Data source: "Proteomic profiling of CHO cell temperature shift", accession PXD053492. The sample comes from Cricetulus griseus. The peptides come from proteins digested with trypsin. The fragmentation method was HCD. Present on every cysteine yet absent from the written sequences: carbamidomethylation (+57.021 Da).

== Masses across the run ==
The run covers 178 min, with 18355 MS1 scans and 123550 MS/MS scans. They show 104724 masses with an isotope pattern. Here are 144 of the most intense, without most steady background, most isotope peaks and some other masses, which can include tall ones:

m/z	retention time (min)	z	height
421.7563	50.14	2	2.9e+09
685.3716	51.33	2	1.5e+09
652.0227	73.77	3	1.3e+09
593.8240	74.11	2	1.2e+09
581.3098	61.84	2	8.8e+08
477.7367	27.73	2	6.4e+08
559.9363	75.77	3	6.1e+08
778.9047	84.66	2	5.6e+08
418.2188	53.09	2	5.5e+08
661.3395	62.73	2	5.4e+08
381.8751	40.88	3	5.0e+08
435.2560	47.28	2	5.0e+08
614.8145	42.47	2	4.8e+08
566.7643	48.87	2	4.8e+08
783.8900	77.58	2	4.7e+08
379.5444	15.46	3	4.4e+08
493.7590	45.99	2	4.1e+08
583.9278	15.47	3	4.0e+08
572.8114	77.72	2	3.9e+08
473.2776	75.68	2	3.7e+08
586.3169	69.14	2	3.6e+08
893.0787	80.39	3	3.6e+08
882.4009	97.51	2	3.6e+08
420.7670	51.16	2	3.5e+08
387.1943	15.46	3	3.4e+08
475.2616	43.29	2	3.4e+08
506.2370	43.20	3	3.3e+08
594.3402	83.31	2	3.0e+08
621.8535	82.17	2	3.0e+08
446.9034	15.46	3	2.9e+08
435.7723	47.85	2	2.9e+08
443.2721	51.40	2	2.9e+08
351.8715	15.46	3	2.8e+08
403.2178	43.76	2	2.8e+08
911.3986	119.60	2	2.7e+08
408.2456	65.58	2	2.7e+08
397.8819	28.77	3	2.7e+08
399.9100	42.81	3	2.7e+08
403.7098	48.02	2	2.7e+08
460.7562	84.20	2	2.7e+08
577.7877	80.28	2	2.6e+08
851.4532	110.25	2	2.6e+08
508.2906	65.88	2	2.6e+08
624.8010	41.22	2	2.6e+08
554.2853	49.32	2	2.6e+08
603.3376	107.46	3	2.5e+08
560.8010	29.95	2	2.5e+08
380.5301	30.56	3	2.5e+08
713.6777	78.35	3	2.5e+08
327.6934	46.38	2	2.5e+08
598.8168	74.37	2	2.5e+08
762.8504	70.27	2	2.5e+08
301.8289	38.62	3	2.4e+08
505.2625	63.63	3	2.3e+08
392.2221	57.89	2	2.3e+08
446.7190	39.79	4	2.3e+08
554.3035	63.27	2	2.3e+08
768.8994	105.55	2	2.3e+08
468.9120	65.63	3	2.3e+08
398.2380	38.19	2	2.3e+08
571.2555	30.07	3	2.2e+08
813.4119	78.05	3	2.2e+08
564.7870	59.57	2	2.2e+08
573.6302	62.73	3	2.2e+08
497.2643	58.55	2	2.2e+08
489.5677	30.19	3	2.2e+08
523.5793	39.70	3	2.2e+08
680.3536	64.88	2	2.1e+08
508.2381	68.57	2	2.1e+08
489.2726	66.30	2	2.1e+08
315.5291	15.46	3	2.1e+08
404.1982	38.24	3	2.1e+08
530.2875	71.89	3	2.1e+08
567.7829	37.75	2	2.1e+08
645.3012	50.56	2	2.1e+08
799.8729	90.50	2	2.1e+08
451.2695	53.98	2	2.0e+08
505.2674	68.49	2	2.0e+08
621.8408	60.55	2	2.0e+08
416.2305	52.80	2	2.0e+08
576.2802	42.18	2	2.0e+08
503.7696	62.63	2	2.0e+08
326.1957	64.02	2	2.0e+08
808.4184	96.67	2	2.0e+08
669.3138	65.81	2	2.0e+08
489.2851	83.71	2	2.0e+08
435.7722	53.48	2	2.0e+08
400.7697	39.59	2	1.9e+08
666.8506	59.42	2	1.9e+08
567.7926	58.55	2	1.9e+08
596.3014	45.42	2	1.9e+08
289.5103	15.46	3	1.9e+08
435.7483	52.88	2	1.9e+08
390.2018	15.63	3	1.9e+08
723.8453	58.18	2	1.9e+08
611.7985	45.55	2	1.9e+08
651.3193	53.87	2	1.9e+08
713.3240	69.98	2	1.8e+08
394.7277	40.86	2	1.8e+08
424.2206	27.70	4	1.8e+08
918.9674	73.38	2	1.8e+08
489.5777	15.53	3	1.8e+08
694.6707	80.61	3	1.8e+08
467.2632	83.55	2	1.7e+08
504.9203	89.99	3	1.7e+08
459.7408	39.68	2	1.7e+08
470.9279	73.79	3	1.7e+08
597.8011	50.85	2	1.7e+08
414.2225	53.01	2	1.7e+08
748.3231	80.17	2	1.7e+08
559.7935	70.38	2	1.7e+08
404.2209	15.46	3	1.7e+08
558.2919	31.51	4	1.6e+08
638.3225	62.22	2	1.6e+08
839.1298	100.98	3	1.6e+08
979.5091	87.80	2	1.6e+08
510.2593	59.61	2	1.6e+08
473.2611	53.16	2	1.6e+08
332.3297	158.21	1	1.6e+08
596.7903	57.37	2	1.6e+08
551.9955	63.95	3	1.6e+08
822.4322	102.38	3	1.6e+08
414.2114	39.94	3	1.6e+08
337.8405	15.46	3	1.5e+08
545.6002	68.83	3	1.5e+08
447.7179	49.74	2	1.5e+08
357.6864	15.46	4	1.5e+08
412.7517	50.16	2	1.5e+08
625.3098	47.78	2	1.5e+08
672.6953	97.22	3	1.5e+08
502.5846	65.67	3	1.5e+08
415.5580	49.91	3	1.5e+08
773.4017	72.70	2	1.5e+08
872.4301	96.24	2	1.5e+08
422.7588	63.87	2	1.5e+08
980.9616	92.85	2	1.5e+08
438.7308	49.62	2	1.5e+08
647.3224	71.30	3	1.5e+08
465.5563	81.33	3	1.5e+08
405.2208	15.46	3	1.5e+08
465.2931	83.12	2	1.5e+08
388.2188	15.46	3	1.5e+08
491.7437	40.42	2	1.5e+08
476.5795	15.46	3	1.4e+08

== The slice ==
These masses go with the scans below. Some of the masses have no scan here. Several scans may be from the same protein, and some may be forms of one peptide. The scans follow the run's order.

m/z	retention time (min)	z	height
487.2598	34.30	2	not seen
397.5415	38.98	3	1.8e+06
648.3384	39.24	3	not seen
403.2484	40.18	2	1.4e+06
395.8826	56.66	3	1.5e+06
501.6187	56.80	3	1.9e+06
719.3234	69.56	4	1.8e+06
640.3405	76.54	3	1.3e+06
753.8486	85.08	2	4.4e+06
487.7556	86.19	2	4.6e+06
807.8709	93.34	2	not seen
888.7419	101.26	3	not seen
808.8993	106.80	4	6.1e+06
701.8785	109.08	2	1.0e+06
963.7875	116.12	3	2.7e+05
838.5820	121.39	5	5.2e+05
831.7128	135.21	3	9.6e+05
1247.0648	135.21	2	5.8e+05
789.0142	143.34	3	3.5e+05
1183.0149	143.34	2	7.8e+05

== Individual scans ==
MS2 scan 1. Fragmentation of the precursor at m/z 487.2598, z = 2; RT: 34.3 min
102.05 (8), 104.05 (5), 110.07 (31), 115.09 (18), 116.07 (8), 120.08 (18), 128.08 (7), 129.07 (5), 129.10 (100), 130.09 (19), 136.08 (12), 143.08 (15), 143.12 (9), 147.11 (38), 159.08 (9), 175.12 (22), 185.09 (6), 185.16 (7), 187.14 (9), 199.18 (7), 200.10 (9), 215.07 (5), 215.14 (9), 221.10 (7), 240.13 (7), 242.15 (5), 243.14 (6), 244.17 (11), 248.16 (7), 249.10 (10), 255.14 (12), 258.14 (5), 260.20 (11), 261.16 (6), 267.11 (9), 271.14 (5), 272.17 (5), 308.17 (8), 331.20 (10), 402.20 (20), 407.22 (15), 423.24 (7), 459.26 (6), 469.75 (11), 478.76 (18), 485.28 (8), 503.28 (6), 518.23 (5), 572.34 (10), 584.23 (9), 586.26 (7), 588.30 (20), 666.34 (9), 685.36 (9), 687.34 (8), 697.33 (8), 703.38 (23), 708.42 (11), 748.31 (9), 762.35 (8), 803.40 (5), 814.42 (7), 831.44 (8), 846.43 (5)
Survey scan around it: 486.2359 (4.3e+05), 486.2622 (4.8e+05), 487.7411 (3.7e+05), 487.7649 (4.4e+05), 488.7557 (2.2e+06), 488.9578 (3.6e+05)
What it could be:
1. AAQMLQSPK, probability 0.99
Protein: U3 small nucleolar RNA-associated protein 25 homolog (Utp25, A0A8C2QLE2)
Fragment ions:
102.05 8 ?
104.05 5 imm. M
110.07 31 ?
115.09 18 a2+
116.07 8 ?
120.08 18 ?
128.08 7 ?
129.07 5 ?
129.10 100 y1-H2O+
130.09 19 y1-NH3+
136.08 12 ?
143.08 15 b2+
143.12 9 ?
147.11 38 y1+
159.08 9 ?
175.12 22 ?
185.09 6 ?
185.16 7 ?
187.14 9 ?
199.18 7 ?
200.10 9 ?
215.07 5 ?
215.14 9 ?
221.10 7 ?
240.13 7 ?
242.15 5 ?
243.14 6 ?
244.17 11 y2+
248.16 7 ?
249.10 10 ?
255.14 12 ?
258.14 5 ?
260.20 11 ?
261.16 6 ?
267.11 9 ?
271.14 5 b3+
272.17 5 ?
308.17 8 ?
331.20 10 y3+
402.20 20 ?
407.22 15 y7-H2O++
423.24 7 ?
459.26 6 y4+
469.75 11 ?
478.76 18 ?
485.28 8 ?
503.28 6 ?
518.23 5 ?
572.34 10 y5+
584.23 9 ?
586.26 7 ?
588.30 20 ?
666.34 9 ?
685.36 9 ?
687.34 8 ?
697.33 8 ?
703.38 23 y6+
708.42 11 ?
748.31 9 ?
762.35 8 ?
803.40 5 ?
814.42 7 y7-NH3+
831.44 8 y7+
846.43 5 ?

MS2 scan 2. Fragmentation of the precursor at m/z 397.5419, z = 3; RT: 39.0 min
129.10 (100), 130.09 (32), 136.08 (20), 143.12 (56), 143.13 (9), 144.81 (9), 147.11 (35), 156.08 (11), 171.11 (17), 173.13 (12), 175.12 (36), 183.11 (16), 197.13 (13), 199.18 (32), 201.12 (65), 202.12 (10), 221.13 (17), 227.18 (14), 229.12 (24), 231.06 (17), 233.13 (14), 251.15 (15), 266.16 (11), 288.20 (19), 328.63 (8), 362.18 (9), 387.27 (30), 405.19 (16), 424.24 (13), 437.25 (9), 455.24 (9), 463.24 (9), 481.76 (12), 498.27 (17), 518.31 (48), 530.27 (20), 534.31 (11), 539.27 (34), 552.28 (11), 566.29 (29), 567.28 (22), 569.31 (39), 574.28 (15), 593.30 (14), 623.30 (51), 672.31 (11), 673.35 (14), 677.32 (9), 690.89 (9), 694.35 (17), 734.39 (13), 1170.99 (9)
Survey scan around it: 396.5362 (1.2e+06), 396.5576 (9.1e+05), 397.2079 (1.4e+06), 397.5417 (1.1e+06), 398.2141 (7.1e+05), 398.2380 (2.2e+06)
What it could be:
1. IDDLEAHLHK, probability 0.99
Protein: Golgin subfamily A member 4 isoform X2 (Golga4, A0A9J7FX88)
Fragment ions:
129.10 100 y1-H2O+
130.09 32 y1-NH3+
136.08 20 ?
143.12 56 ?
143.13 9 ?
144.81 9 ?
147.11 35 y1+
156.08 11 ?
171.11 17 ?
173.13 12 ?
175.12 36 ?
183.11 16 ?
197.13 13 ?
199.18 32 ?
201.12 65 a2+
202.12 10 a2+ 13C
221.13 17 ?
227.18 14 ?
229.12 24 b2+
231.06 17 ?
233.13 14 ?
251.15 15 ?
266.16 11 y2-H2O+
288.20 19 ?
328.63 8 ?
362.18 9 ?
387.27 30 ?
405.19 16 ?
424.24 13 y7++
437.25 9 ?
455.24 9 ?
463.24 9 ?
481.76 12 y8++
498.27 17 ?
518.31 48 ?
530.27 20 y9-H2O++
534.31 11 y4+
539.27 34 y9++
552.28 11 ?
566.29 29 ?
567.28 22 ?
569.31 39 ?
574.28 15 ?
593.30 14 ?
623.30 51 ?
672.31 11 ?
673.35 14 ?
677.32 9 ?
690.89 9 ?
694.35 17 ?
734.39 13 y6+
1170.99 9 ?
Probably co-isolated: KQESTVMVLR [z=3] - 175.12 y1+ | 288.20 y2+ | 387.27 y3+ | 518.31 y4+ | 574.28 b5+ | 673.35 b6+

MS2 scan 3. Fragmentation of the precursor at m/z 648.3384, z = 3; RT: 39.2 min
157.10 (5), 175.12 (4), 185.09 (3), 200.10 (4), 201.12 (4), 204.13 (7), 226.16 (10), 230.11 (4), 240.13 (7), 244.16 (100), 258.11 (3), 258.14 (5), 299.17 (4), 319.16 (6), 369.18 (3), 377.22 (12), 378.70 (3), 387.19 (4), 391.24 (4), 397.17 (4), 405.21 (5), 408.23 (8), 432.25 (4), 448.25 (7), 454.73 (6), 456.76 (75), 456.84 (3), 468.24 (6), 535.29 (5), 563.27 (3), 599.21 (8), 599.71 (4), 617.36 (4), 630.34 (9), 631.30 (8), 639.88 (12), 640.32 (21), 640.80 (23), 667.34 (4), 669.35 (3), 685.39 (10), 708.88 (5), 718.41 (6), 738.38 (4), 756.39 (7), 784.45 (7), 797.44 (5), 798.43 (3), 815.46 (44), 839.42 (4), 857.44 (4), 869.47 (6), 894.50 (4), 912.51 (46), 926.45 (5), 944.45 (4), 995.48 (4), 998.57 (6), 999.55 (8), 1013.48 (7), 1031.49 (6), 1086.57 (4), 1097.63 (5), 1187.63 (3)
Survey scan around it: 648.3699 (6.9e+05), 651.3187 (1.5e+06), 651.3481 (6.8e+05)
What it could be:
1. EKEVQAATSSPPTTQQLK, probability 0.99
Protein: U3 small nucleolar RNA-associated protein 25 homolog (Utp25, A0A8C2QLE2)
Fragment ions:
157.10 5 ?
175.12 4 ?
185.09 3 b3-H2O++
200.10 4 int(QA)
201.12 4 ?
204.13 7 ?
226.16 10 ?
230.11 4 int(TQ)
240.13 7 b2-H2O+
244.16 100 ?
258.11 3 ?
258.14 5 b2+
299.17 4 int(VQA)
319.16 6 ?
369.18 3 b3-H2O+
377.22 12 ?
378.70 3 b7++
387.19 4 b3+
391.24 4 ?
397.17 4 ?
405.21 5 ?
408.23 8 y7++
432.25 4 ?
448.25 7 y8-NH3++
454.73 6 ?
456.76 75 y8++
456.84 3 ?
468.24 6 b4-H2O+
535.29 5 y10-NH3++
563.27 3 ?
599.21 8 ?
599.71 4 ?
617.36 4 y5+
630.34 9 ?
631.30 8 ?
639.88 12 ?
640.32 21 ?
640.80 23 ?
667.34 4 b6-H2O+
669.35 3 int(PTTQQL)
685.39 10 ?
708.88 5 ?
718.41 6 y6+
738.38 4 b7-H2O+
756.39 7 b7+
784.45 7 ?
797.44 5 y7-H2O+
798.43 3 y7-NH3+
815.46 44 y7+
839.42 4 b8-H2O+
857.44 4 b8+
869.47 6 ?
894.50 4 y8-H2O+
912.51 46 y8+
926.45 5 b9-H2O+
944.45 4 b9+
995.48 4 ?
998.57 6 ?
999.55 8 y9+
1013.48 7 b10-H2O+
1031.49 6 b10+
1086.57 4 y10+
1097.63 5 ?
1187.63 3 y11+

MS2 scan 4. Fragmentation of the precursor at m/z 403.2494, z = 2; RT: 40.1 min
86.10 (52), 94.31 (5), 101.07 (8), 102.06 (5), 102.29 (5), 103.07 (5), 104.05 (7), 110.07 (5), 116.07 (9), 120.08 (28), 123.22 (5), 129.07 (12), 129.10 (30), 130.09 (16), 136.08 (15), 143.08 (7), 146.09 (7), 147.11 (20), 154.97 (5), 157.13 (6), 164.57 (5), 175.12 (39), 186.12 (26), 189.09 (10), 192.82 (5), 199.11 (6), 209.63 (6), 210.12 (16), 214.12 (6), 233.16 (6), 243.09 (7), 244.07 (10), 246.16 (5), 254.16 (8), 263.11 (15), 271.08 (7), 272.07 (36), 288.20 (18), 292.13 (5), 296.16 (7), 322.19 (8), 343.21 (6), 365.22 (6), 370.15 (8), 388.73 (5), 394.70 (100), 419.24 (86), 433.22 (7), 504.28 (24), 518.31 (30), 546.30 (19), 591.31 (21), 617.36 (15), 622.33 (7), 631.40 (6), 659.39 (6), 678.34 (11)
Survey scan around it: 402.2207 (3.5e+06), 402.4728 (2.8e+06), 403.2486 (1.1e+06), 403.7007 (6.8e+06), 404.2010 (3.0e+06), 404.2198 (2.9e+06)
What it could be:
1. TPPHLLK, probability 0.95
Protein: Polypeptide N-acetylgalactosaminyltransferase (Galnt18, A0A8C2MF70)
Fragment ions:
86.10 52 imm. L/I
94.31 5 ?
101.07 8 ?
102.06 5 ?
102.29 5 ?
103.07 5 ?
104.05 7 ?
110.07 5 imm. H
116.07 9 ?
120.08 28 ?
123.22 5 ?
129.07 12 ?
129.10 30 y1-H2O+
130.09 16 y1-NH3+
136.08 15 ?
143.08 7 ?
146.09 7 ?
147.11 20 y1+
154.97 5 ?
157.13 6 ?
164.57 5 ?
175.12 39 ?
186.12 26 ?
189.09 10 ?
192.82 5 ?
199.11 6 b2+
209.63 6 ?
210.12 16 ?
214.12 6 ?
233.16 6 ?
243.09 7 ?
244.07 10 ?
246.16 5 ?
254.16 8 ?
263.11 15 ?
271.08 7 ?
272.07 36 ?
288.20 18 ?
292.13 5 ?
296.16 7 b3+
322.19 8 ?
343.21 6 ?
365.22 6 ?
370.15 8 ?
388.73 5 ?
394.70 100 ?
419.24 86 ?
433.22 7 b4+
504.28 24 ?
518.31 30 a5+
546.30 19 b5+
591.31 21 ?
617.36 15 ?
622.33 7 ?
631.40 6 ?
659.39 6 b6+
678.34 11 ?

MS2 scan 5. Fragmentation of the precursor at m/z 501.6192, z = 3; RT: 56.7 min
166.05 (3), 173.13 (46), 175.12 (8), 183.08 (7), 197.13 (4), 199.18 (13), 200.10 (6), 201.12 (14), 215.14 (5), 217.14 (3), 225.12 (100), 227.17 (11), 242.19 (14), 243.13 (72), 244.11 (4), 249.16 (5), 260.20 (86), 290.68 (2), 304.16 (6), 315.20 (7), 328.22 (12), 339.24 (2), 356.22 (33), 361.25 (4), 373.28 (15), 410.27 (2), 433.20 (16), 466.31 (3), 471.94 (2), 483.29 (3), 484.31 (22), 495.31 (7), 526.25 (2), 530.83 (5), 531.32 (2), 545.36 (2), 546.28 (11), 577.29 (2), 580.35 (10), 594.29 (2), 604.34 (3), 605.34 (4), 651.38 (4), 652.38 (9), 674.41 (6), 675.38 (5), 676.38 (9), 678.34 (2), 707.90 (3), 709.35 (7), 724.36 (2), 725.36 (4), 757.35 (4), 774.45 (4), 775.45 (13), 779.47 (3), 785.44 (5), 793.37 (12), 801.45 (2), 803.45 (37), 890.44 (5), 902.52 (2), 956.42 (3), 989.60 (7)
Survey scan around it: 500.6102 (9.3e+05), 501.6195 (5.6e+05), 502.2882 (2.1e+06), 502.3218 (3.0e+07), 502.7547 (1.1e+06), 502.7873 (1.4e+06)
What it could be:
1. AQGWAPLKAPPAPAK, probability 0.90
Protein: Copine-1 (LOC100756430, A0A9J7H1G1)
Fragment ions:
166.05 3 ?
173.13 46 ?
175.12 8 ?
183.08 7 b2-NH3+
197.13 4 ?
199.18 13 ?
200.10 6 b2+
201.12 14 y2-NH3+
215.14 5 ?
217.14 3 ?
225.12 100 ?
227.17 11 ?
242.19 14 ?
243.13 72 ?
244.11 4 ?
249.16 5 ?
260.20 86 ?
290.68 2 y6++
304.16 6 ?
315.20 7 y3+
328.22 12 ?
339.24 2 ?
356.22 33 ?
361.25 4 ?
373.28 15 ?
410.27 2 ?
433.20 16 ?
466.31 3 ?
471.94 2 ?
483.29 3 y5+
484.31 22 ?
495.31 7 y10++
526.25 2 ?
530.83 5 y11++
531.32 2 ?
545.36 2 ?
546.28 11 ?
577.29 2 ?
580.35 10 y6+
594.29 2 ?
604.34 3 ?
605.34 4 ?
651.38 4 y7+
652.38 9 y13++
674.41 6 ?
675.38 5 ?
676.38 9 ?
678.34 2 ?
707.90 3 y14-NH3++
709.35 7 ?
724.36 2 ?
725.36 4 ?
757.35 4 ?
774.45 4 ?
775.45 13 ?
779.47 3 y8+
785.44 5 ?
793.37 12 ?
801.45 2 ?
803.45 37 ?
890.44 5 ?
902.52 2 ?
956.42 3 ?
989.60 7 y10+
Probably co-isolated: KLYGDTDYLEER [z=3] - 175.12 y1+ | 242.19 b2+ | 304.16 y2+ | 433.20 y3+ | 546.28 y4+ | 678.34 b6+ | 709.35 y5+ | 793.37 b7+

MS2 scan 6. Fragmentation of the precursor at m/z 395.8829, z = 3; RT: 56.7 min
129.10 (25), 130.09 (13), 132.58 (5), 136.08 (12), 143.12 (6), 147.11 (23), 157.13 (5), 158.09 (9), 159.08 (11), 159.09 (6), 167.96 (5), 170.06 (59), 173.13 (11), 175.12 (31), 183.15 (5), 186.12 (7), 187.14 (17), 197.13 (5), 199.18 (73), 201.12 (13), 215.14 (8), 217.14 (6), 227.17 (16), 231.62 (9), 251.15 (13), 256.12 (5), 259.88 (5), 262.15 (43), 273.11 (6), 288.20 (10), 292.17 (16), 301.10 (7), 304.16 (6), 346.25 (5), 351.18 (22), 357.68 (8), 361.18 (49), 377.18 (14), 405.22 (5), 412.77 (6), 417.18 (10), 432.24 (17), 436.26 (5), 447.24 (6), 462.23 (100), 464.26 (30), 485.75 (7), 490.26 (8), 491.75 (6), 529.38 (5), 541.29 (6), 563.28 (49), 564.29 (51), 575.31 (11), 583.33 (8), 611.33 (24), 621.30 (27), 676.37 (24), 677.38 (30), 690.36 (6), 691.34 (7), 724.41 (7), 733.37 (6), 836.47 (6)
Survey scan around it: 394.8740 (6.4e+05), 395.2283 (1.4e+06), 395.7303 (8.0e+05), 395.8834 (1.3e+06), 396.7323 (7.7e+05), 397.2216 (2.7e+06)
What it could be:
1. NVHLFITGER, probability 0.99
Protein: U3 small nucleolar RNA-associated protein 25 homolog (Utp25, A0A8C2QLE2)
Fragment ions:
129.10 25 ?
130.09 13 ?
132.58 5 ?
136.08 12 ?
143.12 6 ?
147.11 23 ?
157.13 5 ?
158.09 9 y1-NH3+
159.08 11 ?
159.09 6 ?
167.96 5 ?
170.06 59 ?
173.13 11 ?
175.12 31 y1+
183.15 5 ?
186.12 7 a2+
187.14 17 ?
197.13 5 ?
199.18 73 ?
201.12 13 ?
215.14 8 ?
217.14 6 ?
227.17 16 ?
231.62 9 y4++
251.15 13 ?
256.12 5 ?
259.88 5 ?
262.15 43 ?
273.11 6 ?
288.20 10 ?
292.17 16 ?
301.10 7 ?
304.16 6 y2+
346.25 5 ?
351.18 22 b3+
357.68 8 ?
361.18 49 y3+
377.18 14 ?
405.22 5 ?
412.77 6 ?
417.18 10 ?
432.24 17 ?
436.26 5 a4+
447.24 6 b4-NH3+
462.23 100 y4+
464.26 30 b4+
485.75 7 ?
490.26 8 ?
491.75 6 ?
529.38 5 ?
541.29 6 ?
563.28 49 ?
564.29 51 ?
575.31 11 y5+
583.33 8 a5+
611.33 24 b5+
621.30 27 ?
676.37 24 ?
677.38 30 ?
690.36 6 ?
691.34 7 ?
724.41 7 b6+
733.37 6 ?
836.47 6 ?

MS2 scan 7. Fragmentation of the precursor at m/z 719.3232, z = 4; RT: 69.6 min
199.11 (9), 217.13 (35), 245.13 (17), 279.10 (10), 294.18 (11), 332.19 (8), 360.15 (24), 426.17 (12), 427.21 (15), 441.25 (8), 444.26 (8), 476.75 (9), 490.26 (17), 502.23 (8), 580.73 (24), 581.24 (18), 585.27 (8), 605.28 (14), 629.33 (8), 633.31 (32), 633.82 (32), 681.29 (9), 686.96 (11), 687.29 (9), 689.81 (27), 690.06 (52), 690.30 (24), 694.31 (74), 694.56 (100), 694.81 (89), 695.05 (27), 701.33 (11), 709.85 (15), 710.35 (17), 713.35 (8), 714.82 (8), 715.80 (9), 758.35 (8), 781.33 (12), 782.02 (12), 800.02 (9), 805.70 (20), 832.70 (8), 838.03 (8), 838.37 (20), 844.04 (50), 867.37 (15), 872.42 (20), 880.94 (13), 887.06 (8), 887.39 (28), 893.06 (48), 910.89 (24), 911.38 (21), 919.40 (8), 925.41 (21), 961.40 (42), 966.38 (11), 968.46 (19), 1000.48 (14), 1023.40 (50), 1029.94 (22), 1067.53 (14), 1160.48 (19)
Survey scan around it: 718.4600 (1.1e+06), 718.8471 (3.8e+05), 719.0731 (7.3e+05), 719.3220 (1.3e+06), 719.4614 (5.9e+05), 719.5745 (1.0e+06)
What it could be: unassigned

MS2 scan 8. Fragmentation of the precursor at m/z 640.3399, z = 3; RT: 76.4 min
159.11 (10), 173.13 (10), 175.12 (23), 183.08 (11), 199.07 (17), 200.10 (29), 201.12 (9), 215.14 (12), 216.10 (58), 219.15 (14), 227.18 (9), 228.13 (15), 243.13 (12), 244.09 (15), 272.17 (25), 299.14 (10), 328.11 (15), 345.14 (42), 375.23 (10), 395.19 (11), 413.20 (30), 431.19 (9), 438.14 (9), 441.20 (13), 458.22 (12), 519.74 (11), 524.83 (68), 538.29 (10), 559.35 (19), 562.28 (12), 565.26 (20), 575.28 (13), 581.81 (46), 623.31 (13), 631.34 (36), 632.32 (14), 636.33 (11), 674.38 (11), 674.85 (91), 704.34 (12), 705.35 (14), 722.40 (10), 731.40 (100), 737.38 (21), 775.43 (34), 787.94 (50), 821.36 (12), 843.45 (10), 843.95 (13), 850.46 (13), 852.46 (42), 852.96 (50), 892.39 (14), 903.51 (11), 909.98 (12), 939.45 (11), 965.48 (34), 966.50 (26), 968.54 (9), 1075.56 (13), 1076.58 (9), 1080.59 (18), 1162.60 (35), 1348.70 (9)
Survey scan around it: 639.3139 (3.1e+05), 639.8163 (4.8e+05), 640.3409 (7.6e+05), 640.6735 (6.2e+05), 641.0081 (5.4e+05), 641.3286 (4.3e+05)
What it could be:
1. TNELLSVSGDKTDAILSR, probability 0.99
Protein: Golgin subfamily A member 4 isoform X2 (Golga4, A0A9J7FX88)
Fragment ions:
159.11 10 ?
173.13 10 int(LS-CO)
175.12 23 y1+
183.08 11 ?
199.07 17 b2-NH3+
200.10 29 ?
201.12 9 int(LS)
215.14 12 int(EL-CO)
216.10 58 b2+
219.15 14 ?
227.18 9 int(LL)
228.13 15 ?
243.13 12 int(EL)
244.09 15 int(NE)
272.17 25 ?
299.14 10 ?
328.11 15 b3-NH3+
345.14 42 b3+
375.23 10 y3+
395.19 11 ?
413.20 30 ?
431.19 9 ?
438.14 9 ?
441.20 13 b4-NH3+
458.22 12 b4+
519.74 11 ?
524.83 68 ?
538.29 10 y10++
559.35 19 y5+
562.28 12 ?
565.26 20 ?
575.28 13 ?
581.81 46 y11++
623.31 13 b12++
631.34 36 y12++
632.32 14 ?
636.33 11 ?
674.38 11 y6+
674.85 91 y13++
704.34 12 ?
705.35 14 ?
722.40 10 ?
731.40 100 y14++
737.38 21 ?
775.43 34 y7+
787.94 50 y15++
821.36 12 ?
843.45 10 y16-H2O++
843.95 13 y16-NH3++
850.46 13 ?
852.46 42 y16++
852.96 50 y16++ 13C
892.39 14 ?
903.51 11 ?
909.98 12 ?
939.45 11 ?
965.48 34 ?
966.50 26 ?
968.54 9 ?
1075.56 13 y10+
1076.58 9 ?
1080.59 18 ?
1162.60 35 y11+
1348.70 9 y13+

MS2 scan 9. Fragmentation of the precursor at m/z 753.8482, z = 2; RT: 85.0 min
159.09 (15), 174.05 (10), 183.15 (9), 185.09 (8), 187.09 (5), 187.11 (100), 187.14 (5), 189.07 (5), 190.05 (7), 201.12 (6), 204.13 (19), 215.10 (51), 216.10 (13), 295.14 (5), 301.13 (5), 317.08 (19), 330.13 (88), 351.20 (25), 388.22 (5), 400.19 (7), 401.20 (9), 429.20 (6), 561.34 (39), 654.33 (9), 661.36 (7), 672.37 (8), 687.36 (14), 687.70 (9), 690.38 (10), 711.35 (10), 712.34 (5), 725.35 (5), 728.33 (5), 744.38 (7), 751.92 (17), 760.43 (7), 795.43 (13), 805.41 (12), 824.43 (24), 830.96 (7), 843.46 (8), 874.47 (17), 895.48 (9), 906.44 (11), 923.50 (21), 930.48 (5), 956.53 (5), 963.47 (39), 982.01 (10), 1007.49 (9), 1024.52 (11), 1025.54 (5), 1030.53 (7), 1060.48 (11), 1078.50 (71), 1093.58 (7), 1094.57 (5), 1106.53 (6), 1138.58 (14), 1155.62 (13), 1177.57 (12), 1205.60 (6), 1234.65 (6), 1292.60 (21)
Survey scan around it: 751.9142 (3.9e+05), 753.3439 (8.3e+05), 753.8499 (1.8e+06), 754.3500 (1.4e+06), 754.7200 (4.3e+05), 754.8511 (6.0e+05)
What it could be:
1. DVDVDGTDEPIFGK, probability 0.99
Protein: Exosome RNA helicase MTR4 (Mtrex, A0A061ICN7)
Fragment ions:
159.09 15 ?
174.05 10 ?
183.15 9 ?
185.09 8 ?
187.09 5 ?
187.11 100 a2+
187.14 5 ?
189.07 5 ?
190.05 7 ?
201.12 6 ?
204.13 19 y2+
215.10 51 b2+
216.10 13 ?
295.14 5 ?
301.13 5 ?
317.08 19 ?
330.13 88 b3+
351.20 25 y3+
388.22 5 ?
400.19 7 ?
401.20 9 a4+
429.20 6 b4+
561.34 39 y5+
654.33 9 ?
661.36 7 ?
672.37 8 y6-H2O+
687.36 14 ?
687.70 9 ?
690.38 10 y6+
711.35 10 ?
712.34 5 ?
725.35 5 ?
728.33 5 ?
744.38 7 ?
751.92 17 ?
760.43 7 ?
795.43 13 ?
805.41 12 y7+
824.43 24 ?
830.96 7 ?
843.46 8 ?
874.47 17 ?
895.48 9 ?
906.44 11 y8+
923.50 21 ?
930.48 5 ?
956.53 5 ?
963.47 39 y9+
982.01 10 ?
1007.49 9 ?
1024.52 11 ?
1025.54 5 ?
1030.53 7 ?
1060.48 11 y10-H2O+
1078.50 71 y10+
1093.58 7 ?
1094.57 5 ?
1106.53 6 ?
1138.58 14 ?
1155.62 13 ?
1177.57 12 y11+
1205.60 6 ?
1234.65 6 ?
1292.60 21 y12+

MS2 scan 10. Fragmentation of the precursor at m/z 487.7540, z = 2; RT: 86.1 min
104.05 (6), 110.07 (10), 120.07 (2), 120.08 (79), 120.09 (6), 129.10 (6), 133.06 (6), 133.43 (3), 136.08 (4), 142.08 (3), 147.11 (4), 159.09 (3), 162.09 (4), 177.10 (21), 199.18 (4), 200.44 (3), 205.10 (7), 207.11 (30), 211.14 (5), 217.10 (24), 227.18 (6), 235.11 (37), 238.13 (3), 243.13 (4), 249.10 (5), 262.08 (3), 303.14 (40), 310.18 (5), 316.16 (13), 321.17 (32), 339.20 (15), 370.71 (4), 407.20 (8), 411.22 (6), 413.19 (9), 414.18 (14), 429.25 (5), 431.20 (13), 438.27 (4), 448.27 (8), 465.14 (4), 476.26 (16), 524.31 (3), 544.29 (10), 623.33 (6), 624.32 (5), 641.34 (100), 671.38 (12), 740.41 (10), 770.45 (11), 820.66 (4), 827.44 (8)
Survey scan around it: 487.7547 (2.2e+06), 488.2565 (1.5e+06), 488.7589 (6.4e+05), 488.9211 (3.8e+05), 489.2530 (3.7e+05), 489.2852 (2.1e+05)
What it could be:
1. FSVPLQHF, probability 0.99
Protein: Copine-1 (LOC100756430, A0A9J7H1G1)
Fragment ions:
104.05 6 ?
110.07 10 imm. H
120.07 2 ?
120.08 79 imm. F
120.09 6 ?
129.10 6 ?
133.06 6 ?
133.43 3 ?
136.08 4 ?
142.08 3 ?
147.11 4 ?
159.09 3 ?
162.09 4 ?
177.10 21 ?
199.18 4 ?
200.44 3 ?
205.10 7 ?
207.11 30 a2+
211.14 5 int(PL)
217.10 24 b2-H2O+
227.18 6 ?
235.11 37 b2+
238.13 3 ?
243.13 4 ?
249.10 5 ?
262.08 3 ?
303.14 40 y2+
310.18 5 ?
316.16 13 b3-H2O+
321.17 32 y5++
339.20 15 int(PLQ)
370.71 4 y6++
407.20 8 ?
411.22 6 ?
413.19 9 y3-H2O+
414.18 14 y3-NH3+
429.25 5 ?
431.20 13 y3+
438.27 4 ?
448.27 8 ?
465.14 4 ?
476.26 16 int(PLQH)
524.31 3 ?
544.29 10 y4+
623.33 6 ?
624.32 5 ?
641.34 100 y5+
671.38 12 ?
740.41 10 y6+
770.45 11 ?
820.66 4 ?
827.44 8 y7+

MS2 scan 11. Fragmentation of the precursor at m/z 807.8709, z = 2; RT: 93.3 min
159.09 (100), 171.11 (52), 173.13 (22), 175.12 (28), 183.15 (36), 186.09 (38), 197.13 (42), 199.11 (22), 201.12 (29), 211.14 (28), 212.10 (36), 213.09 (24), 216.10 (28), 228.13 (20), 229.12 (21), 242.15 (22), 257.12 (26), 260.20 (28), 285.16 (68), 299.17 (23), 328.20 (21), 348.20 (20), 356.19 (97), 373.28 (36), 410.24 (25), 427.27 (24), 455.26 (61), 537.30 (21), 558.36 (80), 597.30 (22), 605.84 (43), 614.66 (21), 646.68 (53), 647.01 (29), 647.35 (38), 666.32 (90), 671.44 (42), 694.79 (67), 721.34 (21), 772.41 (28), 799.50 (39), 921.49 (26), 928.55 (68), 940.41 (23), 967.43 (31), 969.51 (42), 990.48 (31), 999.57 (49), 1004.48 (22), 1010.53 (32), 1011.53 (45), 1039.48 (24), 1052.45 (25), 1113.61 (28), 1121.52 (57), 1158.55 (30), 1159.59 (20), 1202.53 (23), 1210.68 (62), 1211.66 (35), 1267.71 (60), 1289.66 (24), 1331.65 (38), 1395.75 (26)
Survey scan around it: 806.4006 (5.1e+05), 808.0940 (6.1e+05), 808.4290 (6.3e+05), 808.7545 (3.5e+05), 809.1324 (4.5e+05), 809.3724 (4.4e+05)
What it could be: none found

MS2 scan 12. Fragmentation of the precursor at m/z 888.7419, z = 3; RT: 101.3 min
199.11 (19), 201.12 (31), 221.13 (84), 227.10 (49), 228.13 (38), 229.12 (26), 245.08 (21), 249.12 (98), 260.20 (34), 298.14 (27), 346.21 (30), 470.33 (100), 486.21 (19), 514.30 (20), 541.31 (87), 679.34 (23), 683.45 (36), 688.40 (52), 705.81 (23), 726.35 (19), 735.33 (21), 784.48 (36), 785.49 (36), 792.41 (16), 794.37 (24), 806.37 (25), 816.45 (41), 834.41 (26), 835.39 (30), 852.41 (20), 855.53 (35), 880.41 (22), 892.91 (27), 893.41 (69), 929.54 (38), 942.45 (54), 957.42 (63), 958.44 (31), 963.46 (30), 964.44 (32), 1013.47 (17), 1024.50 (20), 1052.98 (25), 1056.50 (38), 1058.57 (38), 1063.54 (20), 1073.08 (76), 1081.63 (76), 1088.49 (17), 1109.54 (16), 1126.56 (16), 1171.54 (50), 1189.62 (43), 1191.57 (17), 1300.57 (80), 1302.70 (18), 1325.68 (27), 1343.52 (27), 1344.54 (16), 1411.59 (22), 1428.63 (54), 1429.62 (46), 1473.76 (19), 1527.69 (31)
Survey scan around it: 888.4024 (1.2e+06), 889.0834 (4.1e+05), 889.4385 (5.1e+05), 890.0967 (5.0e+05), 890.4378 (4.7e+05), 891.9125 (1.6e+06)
What it could be:
1. LDQEESAEDN(deam)ETIMELQTQLAQK, probability 0.55
2. LDQEESAEDNETIMELQTQLAQK with an M+1 precursor, probability 0.30
The extra dalton could be deamidation or an isotope peak.
Protein: Golgin subfamily A member 4 isoform X2 (Golga4, A0A9J7FX88)
Fragment ions (top candidate):
199.11 19 ?
201.12 31 a2+
221.13 84 ?
227.10 49 ?
228.13 38 ?
229.12 26 b2+
245.08 21 ?
249.12 98 ?
260.20 34 ?
298.14 27 ?
346.21 30 y3+
470.33 100 ?
486.21 19 b4+
514.30 20 ?
541.31 87 ?
679.34 23 ?
683.45 36 ?
688.40 52 y6+
705.81 23 ?
726.35 19 ?
735.33 21 ?
784.48 36 ?
785.49 36 ?
792.41 16 ?
794.37 24 ?
806.37 25 ?
816.45 41 y7+
834.41 26 ?
835.39 30 ?
852.41 20 ?
855.53 35 ?
880.41 22 ?
892.91 27 ?
893.41 69 ?
929.54 38 y8+
942.45 54 ?
957.42 63 ?
958.44 31 ?
963.46 30 ?
964.44 32 ?
1013.47 17 ?
1024.50 20 ?
1052.98 25 ?
1056.50 38 ?
1058.57 38 y9+
1063.54 20 ?
1073.08 76 ?
1081.63 76 ?
1088.49 17 ?
1109.54 16 ?
1126.56 16 ?
1171.54 50 ?
1189.62 43 y10+
1191.57 17 ?
1300.57 80 ?
1302.70 18 y11+
1325.68 27 ?
1343.52 27 ?
1344.54 16 ?
1411.59 22 ?
1428.63 54 ?
1429.62 46 ?
1473.76 19 ?
1527.69 31 ?

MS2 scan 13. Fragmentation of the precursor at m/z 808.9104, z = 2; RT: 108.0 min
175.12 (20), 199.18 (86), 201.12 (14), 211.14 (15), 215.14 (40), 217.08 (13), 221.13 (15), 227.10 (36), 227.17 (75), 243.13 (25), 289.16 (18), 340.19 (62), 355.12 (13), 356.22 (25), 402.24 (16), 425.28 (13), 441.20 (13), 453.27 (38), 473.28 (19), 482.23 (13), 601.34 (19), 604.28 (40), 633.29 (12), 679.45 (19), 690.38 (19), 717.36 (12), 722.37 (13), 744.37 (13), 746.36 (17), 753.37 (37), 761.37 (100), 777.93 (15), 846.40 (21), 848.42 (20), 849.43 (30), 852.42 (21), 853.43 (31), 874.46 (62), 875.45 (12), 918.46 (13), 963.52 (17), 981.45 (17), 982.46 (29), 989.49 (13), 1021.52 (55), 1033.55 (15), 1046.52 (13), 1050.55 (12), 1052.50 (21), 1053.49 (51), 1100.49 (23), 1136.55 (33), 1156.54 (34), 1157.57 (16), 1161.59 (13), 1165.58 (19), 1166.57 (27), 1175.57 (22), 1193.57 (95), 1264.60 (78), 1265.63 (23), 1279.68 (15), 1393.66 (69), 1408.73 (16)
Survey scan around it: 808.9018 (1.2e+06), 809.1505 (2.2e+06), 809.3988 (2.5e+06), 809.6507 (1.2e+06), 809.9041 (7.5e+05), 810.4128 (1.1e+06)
What it could be: unassigned

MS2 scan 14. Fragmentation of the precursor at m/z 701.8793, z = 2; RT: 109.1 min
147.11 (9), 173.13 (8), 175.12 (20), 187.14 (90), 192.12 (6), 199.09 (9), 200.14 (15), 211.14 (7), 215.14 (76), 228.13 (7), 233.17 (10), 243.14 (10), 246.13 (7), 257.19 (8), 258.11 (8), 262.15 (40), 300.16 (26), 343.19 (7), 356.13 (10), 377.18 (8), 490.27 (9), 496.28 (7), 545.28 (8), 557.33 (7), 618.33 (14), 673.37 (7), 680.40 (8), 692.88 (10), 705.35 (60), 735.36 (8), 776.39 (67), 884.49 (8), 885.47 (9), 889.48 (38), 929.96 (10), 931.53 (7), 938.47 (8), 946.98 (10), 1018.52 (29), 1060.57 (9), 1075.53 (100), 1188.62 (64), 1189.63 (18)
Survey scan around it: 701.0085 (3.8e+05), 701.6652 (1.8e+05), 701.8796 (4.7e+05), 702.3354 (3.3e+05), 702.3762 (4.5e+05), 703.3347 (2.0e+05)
What it could be:
1. TLLGELASQLDSR, probability 0.99
Protein: Golgin subfamily A member 4 isoform X2 (Golga4, A0A9J7FX88)
Fragment ions:
147.11 9 ?
173.13 8 ?
175.12 20 y1+
187.14 90 a2+
192.12 6 ?
199.09 9 ?
200.14 15 ?
211.14 7 ?
215.14 76 b2+
228.13 7 ?
233.17 10 ?
243.14 10 int(EL)
246.13 7 ?
257.19 8 ?
258.11 8 ?
262.15 40 y2+
300.16 26 int(LGE)
343.19 7 ?
356.13 10 ?
377.18 8 y3+
490.27 9 ?
496.28 7 b5-H2O+
545.28 8 ?
557.33 7 ?
618.33 14 y5+
673.37 7 ?
680.40 8 b7-H2O+
692.88 10 prec-H2O++
705.35 60 y6+
735.36 8 ?
776.39 67 y7+
884.49 8 ?
885.47 9 ?
889.48 38 y8+
929.96 10 ?
931.53 7 ?
938.47 8 ?
946.98 10 ?
1018.52 29 y9+
1060.57 9 ?
1075.53 100 y10+
1188.62 64 y11+
1189.63 18 ?

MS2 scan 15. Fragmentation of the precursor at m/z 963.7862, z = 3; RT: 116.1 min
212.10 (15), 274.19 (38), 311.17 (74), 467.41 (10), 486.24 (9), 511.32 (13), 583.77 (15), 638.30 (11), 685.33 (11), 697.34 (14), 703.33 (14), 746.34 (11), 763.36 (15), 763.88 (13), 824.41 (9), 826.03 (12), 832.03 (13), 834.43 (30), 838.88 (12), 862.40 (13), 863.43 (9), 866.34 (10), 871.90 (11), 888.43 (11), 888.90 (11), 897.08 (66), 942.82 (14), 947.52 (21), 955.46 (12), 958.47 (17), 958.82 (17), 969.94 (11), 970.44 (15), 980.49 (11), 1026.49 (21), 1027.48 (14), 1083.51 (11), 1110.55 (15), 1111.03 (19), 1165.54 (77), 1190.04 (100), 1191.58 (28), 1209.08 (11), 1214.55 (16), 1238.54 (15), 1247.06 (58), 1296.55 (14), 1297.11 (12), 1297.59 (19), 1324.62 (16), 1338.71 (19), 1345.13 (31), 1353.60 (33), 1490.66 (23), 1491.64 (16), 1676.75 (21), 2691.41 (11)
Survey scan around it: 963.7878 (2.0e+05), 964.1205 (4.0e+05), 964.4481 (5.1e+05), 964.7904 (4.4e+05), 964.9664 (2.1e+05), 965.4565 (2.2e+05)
What it could be:
1. SLPVNPDDLYVSVHGMPFSAMENDVR, probability 0.90
Protein: Copine-1 (LOC100756430, A0A9J7H1G1)
Fragment ions:
212.10 15 int(NP)
274.19 38 y2+
311.17 74 int(PVN)
467.41 10 ?
486.24 9 y4-NH3+
511.32 13 ?
583.77 15 ?
638.30 11 ?
685.33 11 ?
697.34 14 ?
703.33 14 int(PDDLYV)
746.34 11 ?
763.36 15 ?
763.88 13 ?
824.41 9 ?
826.03 12 ?
832.03 13 ?
834.43 30 ?
838.88 12 y15++
862.40 13 ?
863.43 9 ?
866.34 10 ?
871.90 11 ?
888.43 11 y16++
888.90 11 ?
897.08 66 y24+++
942.82 14 ?
947.52 21 ?
955.46 12 ?
958.47 17 ?
958.82 17 ?
969.94 11 y17++
970.44 15 y17++ 13C
980.49 11 ?
1026.49 21 y18++
1027.48 14 ?
1083.51 11 ?
1110.55 15 ?
1111.03 19 ?
1165.54 77 y10+
1190.04 100 y21++
1191.58 28 ?
1209.08 11 ?
1214.55 16 ?
1238.54 15 y22-NH3++
1247.06 58 y22++
1296.55 14 y11+
1297.11 12 ?
1297.59 19 ?
1324.62 16 ?
1338.71 19 ?
1345.13 31 y24++
1353.60 33 y12+
1490.66 23 y13+
1491.64 16 ?
1676.75 21 y15+
2691.41 11 ?

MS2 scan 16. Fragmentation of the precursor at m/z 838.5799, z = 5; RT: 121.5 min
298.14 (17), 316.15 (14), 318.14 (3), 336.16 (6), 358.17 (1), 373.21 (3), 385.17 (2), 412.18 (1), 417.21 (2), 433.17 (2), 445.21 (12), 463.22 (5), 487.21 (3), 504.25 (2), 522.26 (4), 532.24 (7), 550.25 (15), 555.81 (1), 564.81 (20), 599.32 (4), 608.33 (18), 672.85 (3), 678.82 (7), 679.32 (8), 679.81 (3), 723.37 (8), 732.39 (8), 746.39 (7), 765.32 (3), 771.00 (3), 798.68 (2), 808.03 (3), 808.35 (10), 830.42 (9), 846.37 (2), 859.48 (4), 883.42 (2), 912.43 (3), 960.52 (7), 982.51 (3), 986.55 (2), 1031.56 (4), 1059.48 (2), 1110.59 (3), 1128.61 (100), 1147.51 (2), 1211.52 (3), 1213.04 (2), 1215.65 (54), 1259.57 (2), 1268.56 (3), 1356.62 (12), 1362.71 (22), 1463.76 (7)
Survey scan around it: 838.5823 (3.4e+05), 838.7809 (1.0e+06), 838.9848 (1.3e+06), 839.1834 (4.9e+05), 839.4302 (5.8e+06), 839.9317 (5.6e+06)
What it could be:
1. CSDYDSDGSHDLIGTFHTTLAQLQAVPAEFECIHPEK, probability 0.60
Protein: Copine-1 (LOC100756430, A0A9J7H1G1), if the peptide is right
Fragment ions:
298.14 17 ?
316.15 14 ?
318.14 3 ?
336.16 6 ?
358.17 1 ?
373.21 3 y3+
385.17 2 ?
412.18 1 ?
417.21 2 ?
433.17 2 ?
445.21 12 ?
463.22 5 ?
487.21 3 ?
504.25 2 ?
522.26 4 ?
532.24 7 ?
550.25 15 ?
555.81 1 ?
564.81 20 ?
599.32 4 ?
608.33 18 ?
672.85 3 ?
678.82 7 y11++
679.32 8 y11++ 13C
679.81 3 ?
723.37 8 ?
732.39 8 ?
746.39 7 ?
765.32 3 b21+++
771.00 3 ?
798.68 2 ?
808.03 3 b22+++
808.35 10 ?
830.42 9 ?
846.37 2 ?
859.48 4 ?
883.42 2 ?
912.43 3 y7+
960.52 7 ?
982.51 3 ?
986.55 2 ?
1031.56 4 ?
1059.48 2 y8+
1110.59 3 ?
1128.61 100 ?
1147.51 2 b21++
1211.52 3 b22++
1213.04 2 ?
1215.65 54 ?
1259.57 2 y10+
1268.56 3 ?
1356.62 12 y11+
1362.71 22 ?
1463.76 7 ?
Probably co-isolated: DVTFSPATIEEELVK [z=2] - 316.15 b3+ | 463.22 b4+ | 550.25 b5+ | 746.39 y6+ | 859.48 y7+ | 960.52 y8+ | 1031.56 y9+ | 1128.61 y10+ | 1215.65 y11+ | 1362.71 y12+ | 1463.76 y13+

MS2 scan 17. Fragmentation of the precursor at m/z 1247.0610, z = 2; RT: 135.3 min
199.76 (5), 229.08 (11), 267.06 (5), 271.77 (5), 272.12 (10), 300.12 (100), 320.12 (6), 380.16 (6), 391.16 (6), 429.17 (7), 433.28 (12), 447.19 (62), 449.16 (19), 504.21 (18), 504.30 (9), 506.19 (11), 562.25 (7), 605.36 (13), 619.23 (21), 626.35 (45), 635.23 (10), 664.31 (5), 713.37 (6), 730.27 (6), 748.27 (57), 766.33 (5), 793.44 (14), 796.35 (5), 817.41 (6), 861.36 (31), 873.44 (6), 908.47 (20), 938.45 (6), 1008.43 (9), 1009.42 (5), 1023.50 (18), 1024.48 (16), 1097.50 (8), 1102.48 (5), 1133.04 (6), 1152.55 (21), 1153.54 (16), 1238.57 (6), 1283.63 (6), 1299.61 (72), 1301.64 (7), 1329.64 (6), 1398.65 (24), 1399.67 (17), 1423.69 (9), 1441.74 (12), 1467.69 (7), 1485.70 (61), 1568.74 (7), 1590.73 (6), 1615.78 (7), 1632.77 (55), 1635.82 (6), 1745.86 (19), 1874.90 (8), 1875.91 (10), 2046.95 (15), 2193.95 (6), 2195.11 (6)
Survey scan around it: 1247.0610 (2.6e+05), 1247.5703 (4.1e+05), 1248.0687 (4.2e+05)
What it could be:
1. (ac)-ADAFGDELFSVFEDDSTTAGTKK, probability 0.99
Protein: Exosome RNA helicase MTR4 (Mtrex, A0A061ICN7)
Fragment ions:
199.76 5 ?
229.08 11 b2+
267.06 5 ?
271.77 5 ?
272.12 10 a3+
300.12 100 b3+
320.12 6 int(FGD)
380.16 6 ?
391.16 6 int(DAFG)
429.17 7 b4-H2O+
433.28 12 y4+
447.19 62 b4+
449.16 19 int(FGDE)
504.21 18 b5+
504.30 9 ?
506.19 11 ?
562.25 7 ?
605.36 13 y6+
619.23 21 b6+
626.35 45 ?
635.23 10 ?
664.31 5 ?
713.37 6 ?
730.27 6 b7-H2O+
748.27 57 b7+
766.33 5 ?
793.44 14 y8+
796.35 5 ?
817.41 6 ?
861.36 31 b8+
873.44 6 y16++
908.47 20 y9+
938.45 6 ?
1008.43 9 b9+
1009.42 5 ?
1023.50 18 y10+
1024.48 16 ?
1097.50 8 y20++
1102.48 5 ?
1133.04 6 y21++
1152.55 21 y11+
1153.54 16 ?
1238.57 6 prec-NH3++
1283.63 6 ?
1299.61 72 y12+
1301.64 7 ?
1329.64 6 ?
1398.65 24 y13+
1399.67 17 ?
1423.69 9 ?
1441.74 12 ?
1467.69 7 y14-H2O+
1485.70 61 y14+
1568.74 7 ?
1590.73 6 ?
1615.78 7 ?
1632.77 55 y15+
1635.82 6 ?
1745.86 19 y16+
1874.90 8 y17+
1875.91 10 y17+ 13C
2046.95 15 y19+
2193.95 6 ?
2195.11 6 ?

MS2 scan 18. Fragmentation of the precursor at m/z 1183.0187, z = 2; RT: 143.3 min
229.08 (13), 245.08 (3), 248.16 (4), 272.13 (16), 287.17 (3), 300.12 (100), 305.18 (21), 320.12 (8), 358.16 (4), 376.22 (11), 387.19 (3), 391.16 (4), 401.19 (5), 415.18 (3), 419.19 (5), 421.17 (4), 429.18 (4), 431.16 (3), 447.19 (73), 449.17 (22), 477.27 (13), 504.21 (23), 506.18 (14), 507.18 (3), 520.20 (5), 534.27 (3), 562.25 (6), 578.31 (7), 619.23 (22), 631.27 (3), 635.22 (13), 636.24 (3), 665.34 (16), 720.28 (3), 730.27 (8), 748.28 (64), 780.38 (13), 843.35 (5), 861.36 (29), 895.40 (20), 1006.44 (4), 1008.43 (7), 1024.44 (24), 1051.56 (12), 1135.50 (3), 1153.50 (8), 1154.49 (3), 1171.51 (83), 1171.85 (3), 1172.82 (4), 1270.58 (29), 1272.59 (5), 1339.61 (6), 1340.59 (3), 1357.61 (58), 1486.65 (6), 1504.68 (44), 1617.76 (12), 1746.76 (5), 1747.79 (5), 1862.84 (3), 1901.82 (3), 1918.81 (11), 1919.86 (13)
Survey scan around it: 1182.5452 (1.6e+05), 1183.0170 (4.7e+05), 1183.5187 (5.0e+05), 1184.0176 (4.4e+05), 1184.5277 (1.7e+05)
Against scan 17, the neutral mass is about 128.08 Da lighter. Recurring here: that scan's b2+, b3+, b4+, b5+, b6+, b7+, b8+ and b9+. Shifted by that mass: scan 17's y6+ to 477.27 (y5+ here), y8+ to 665.34 (y7+ here), y9+ to 780.38 (y8+ here), y12+ to 1171.51 (y11+ here), y13+ to 1270.58 (y12+ here).
What it could be:
1. (ac)-ADAFGDELFSVFEDDSTTAGTK, probability 0.99
Protein: Exosome RNA helicase MTR4 (Mtrex, A0A061ICN7)
Fragment ions:
229.08 13 b2+
245.08 3 int(DE)
248.16 4 y2+
272.13 16 a3+
287.17 3 y3-H2O+
300.12 100 b3+
305.18 21 y3+
320.12 8 int(FGD)
358.16 4 int(DEL)
376.22 11 y4+
387.19 3 ?
391.16 4 int(DAFG)
401.19 5 ?
415.18 3 int(GDEL)
419.19 5 a4+
421.17 4 ?
429.18 4 b4-H2O+
431.16 3 ?
447.19 73 b4+
449.17 22 int(FGDE)
477.27 13 y5+
504.21 23 b5+
506.18 14 ?
507.18 3 ?
520.20 5 ?
534.27 3 ?
562.25 6 ?
578.31 7 y6+
619.23 22 b6+
631.27 3 ?
635.22 13 ?
636.24 3 ?
665.34 16 y7+
720.28 3 a7+
730.27 8 b7-H2O+
748.28 64 b7+
780.38 13 y8+
843.35 5 b8-H2O+
861.36 29 b8+
895.40 20 y9+
1006.44 4 y10-H2O+
1008.43 7 b9+
1024.44 24 y10+
1051.56 12 ?
1135.50 3 ?
1153.50 8 y11-H2O+
1154.49 3 y11-NH3+
1171.51 83 y11+
1171.85 3 ?
1172.82 4 ?
1270.58 29 y12+
1272.59 5 ?
1339.61 6 ?
1340.59 3 y13-NH3+
1357.61 58 y13+
1486.65 6 ?
1504.68 44 y14+
1617.76 12 y15+
1746.76 5 ?
1747.79 5 ?
1862.84 3 ?
1901.82 3 y18-NH3+
1918.81 11 ?
1919.86 13 ?

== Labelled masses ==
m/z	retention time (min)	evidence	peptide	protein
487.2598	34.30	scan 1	AAQMLQSPK	Utp25
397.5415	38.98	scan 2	IDDLEAHLHK	Golga4
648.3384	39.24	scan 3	EKEVQAATSSPPTTQQLK	Utp25
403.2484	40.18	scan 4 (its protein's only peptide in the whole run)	TPPHLLK	Galnt18 (rests on one peptide)
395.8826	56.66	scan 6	NVHLFITGER	Utp25
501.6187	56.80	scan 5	AQGWAPLKAPPAPAK	Copine-1 (A0A9J7H1G1)
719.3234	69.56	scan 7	unknown	-
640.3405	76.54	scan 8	TNELLSVSGDKTDAILSR	Golga4
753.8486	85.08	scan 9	DVDVDGTDEPIFGK	Mtrex
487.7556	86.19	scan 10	FSVPLQHF	Copine-1 (A0A9J7H1G1)
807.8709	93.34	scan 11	unknown	-
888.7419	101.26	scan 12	LDQEESAEDN(deam)ETIMELQTQLAQK (uncertain)	Golga4
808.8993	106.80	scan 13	unknown	-
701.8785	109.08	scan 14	TLLGELASQLDSR	Golga4
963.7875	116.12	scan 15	SLPVNPDDLYVSVHGMPFSAMENDVR	Copine-1 (A0A9J7H1G1)
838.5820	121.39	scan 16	CSDYDSDGSHDLIGTFHTTLAQLQAVPAEFECIHPEK (uncertain)	Copine-1 (A0A9J7H1G1), if the peptide is right
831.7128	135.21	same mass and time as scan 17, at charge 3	(ac)-ADAFGDELFSVFEDDSTTAGTKK	Mtrex
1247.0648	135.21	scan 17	(ac)-ADAFGDELFSVFEDDSTTAGTKK	Mtrex
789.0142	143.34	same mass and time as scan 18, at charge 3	(ac)-ADAFGDELFSVFEDDSTTAGTK	Mtrex
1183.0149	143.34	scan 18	(ac)-ADAFGDELFSVFEDDSTTAGTK	Mtrex

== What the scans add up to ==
- Scans 1, 3 and 6: 3 peptides of U3 small nucleolar RNA-associated protein 25 homolog (Utp25, A0A8C2QLE2). These scans cover residues 198-215 and 736-754 of its 754 residues.
- Scans 2, 8, 12 and 14: 4 peptides of Golgin subfamily A member 4 isoform X2 (Golga4, A0A9J7FX88). These scans cover residues 834-843, 1254-1266, 1278-1295 and 2134-2156 of its 2271 residues.
- Scans 5, 10 and 15: 3 peptides of Copine-1 (LOC100756430, A0A9J7H1G1). These scans cover residues 296-321, 1118-1125 and 1441-1455 of its 1463 residues. Scan 16 may belong here too.
- Scans 9, 17 and 18: 3 peptides of Exosome RNA helicase MTR4 (Mtrex, A0A061ICN7). These scans cover residues 2-24 and 64-77 of its 1041 residues.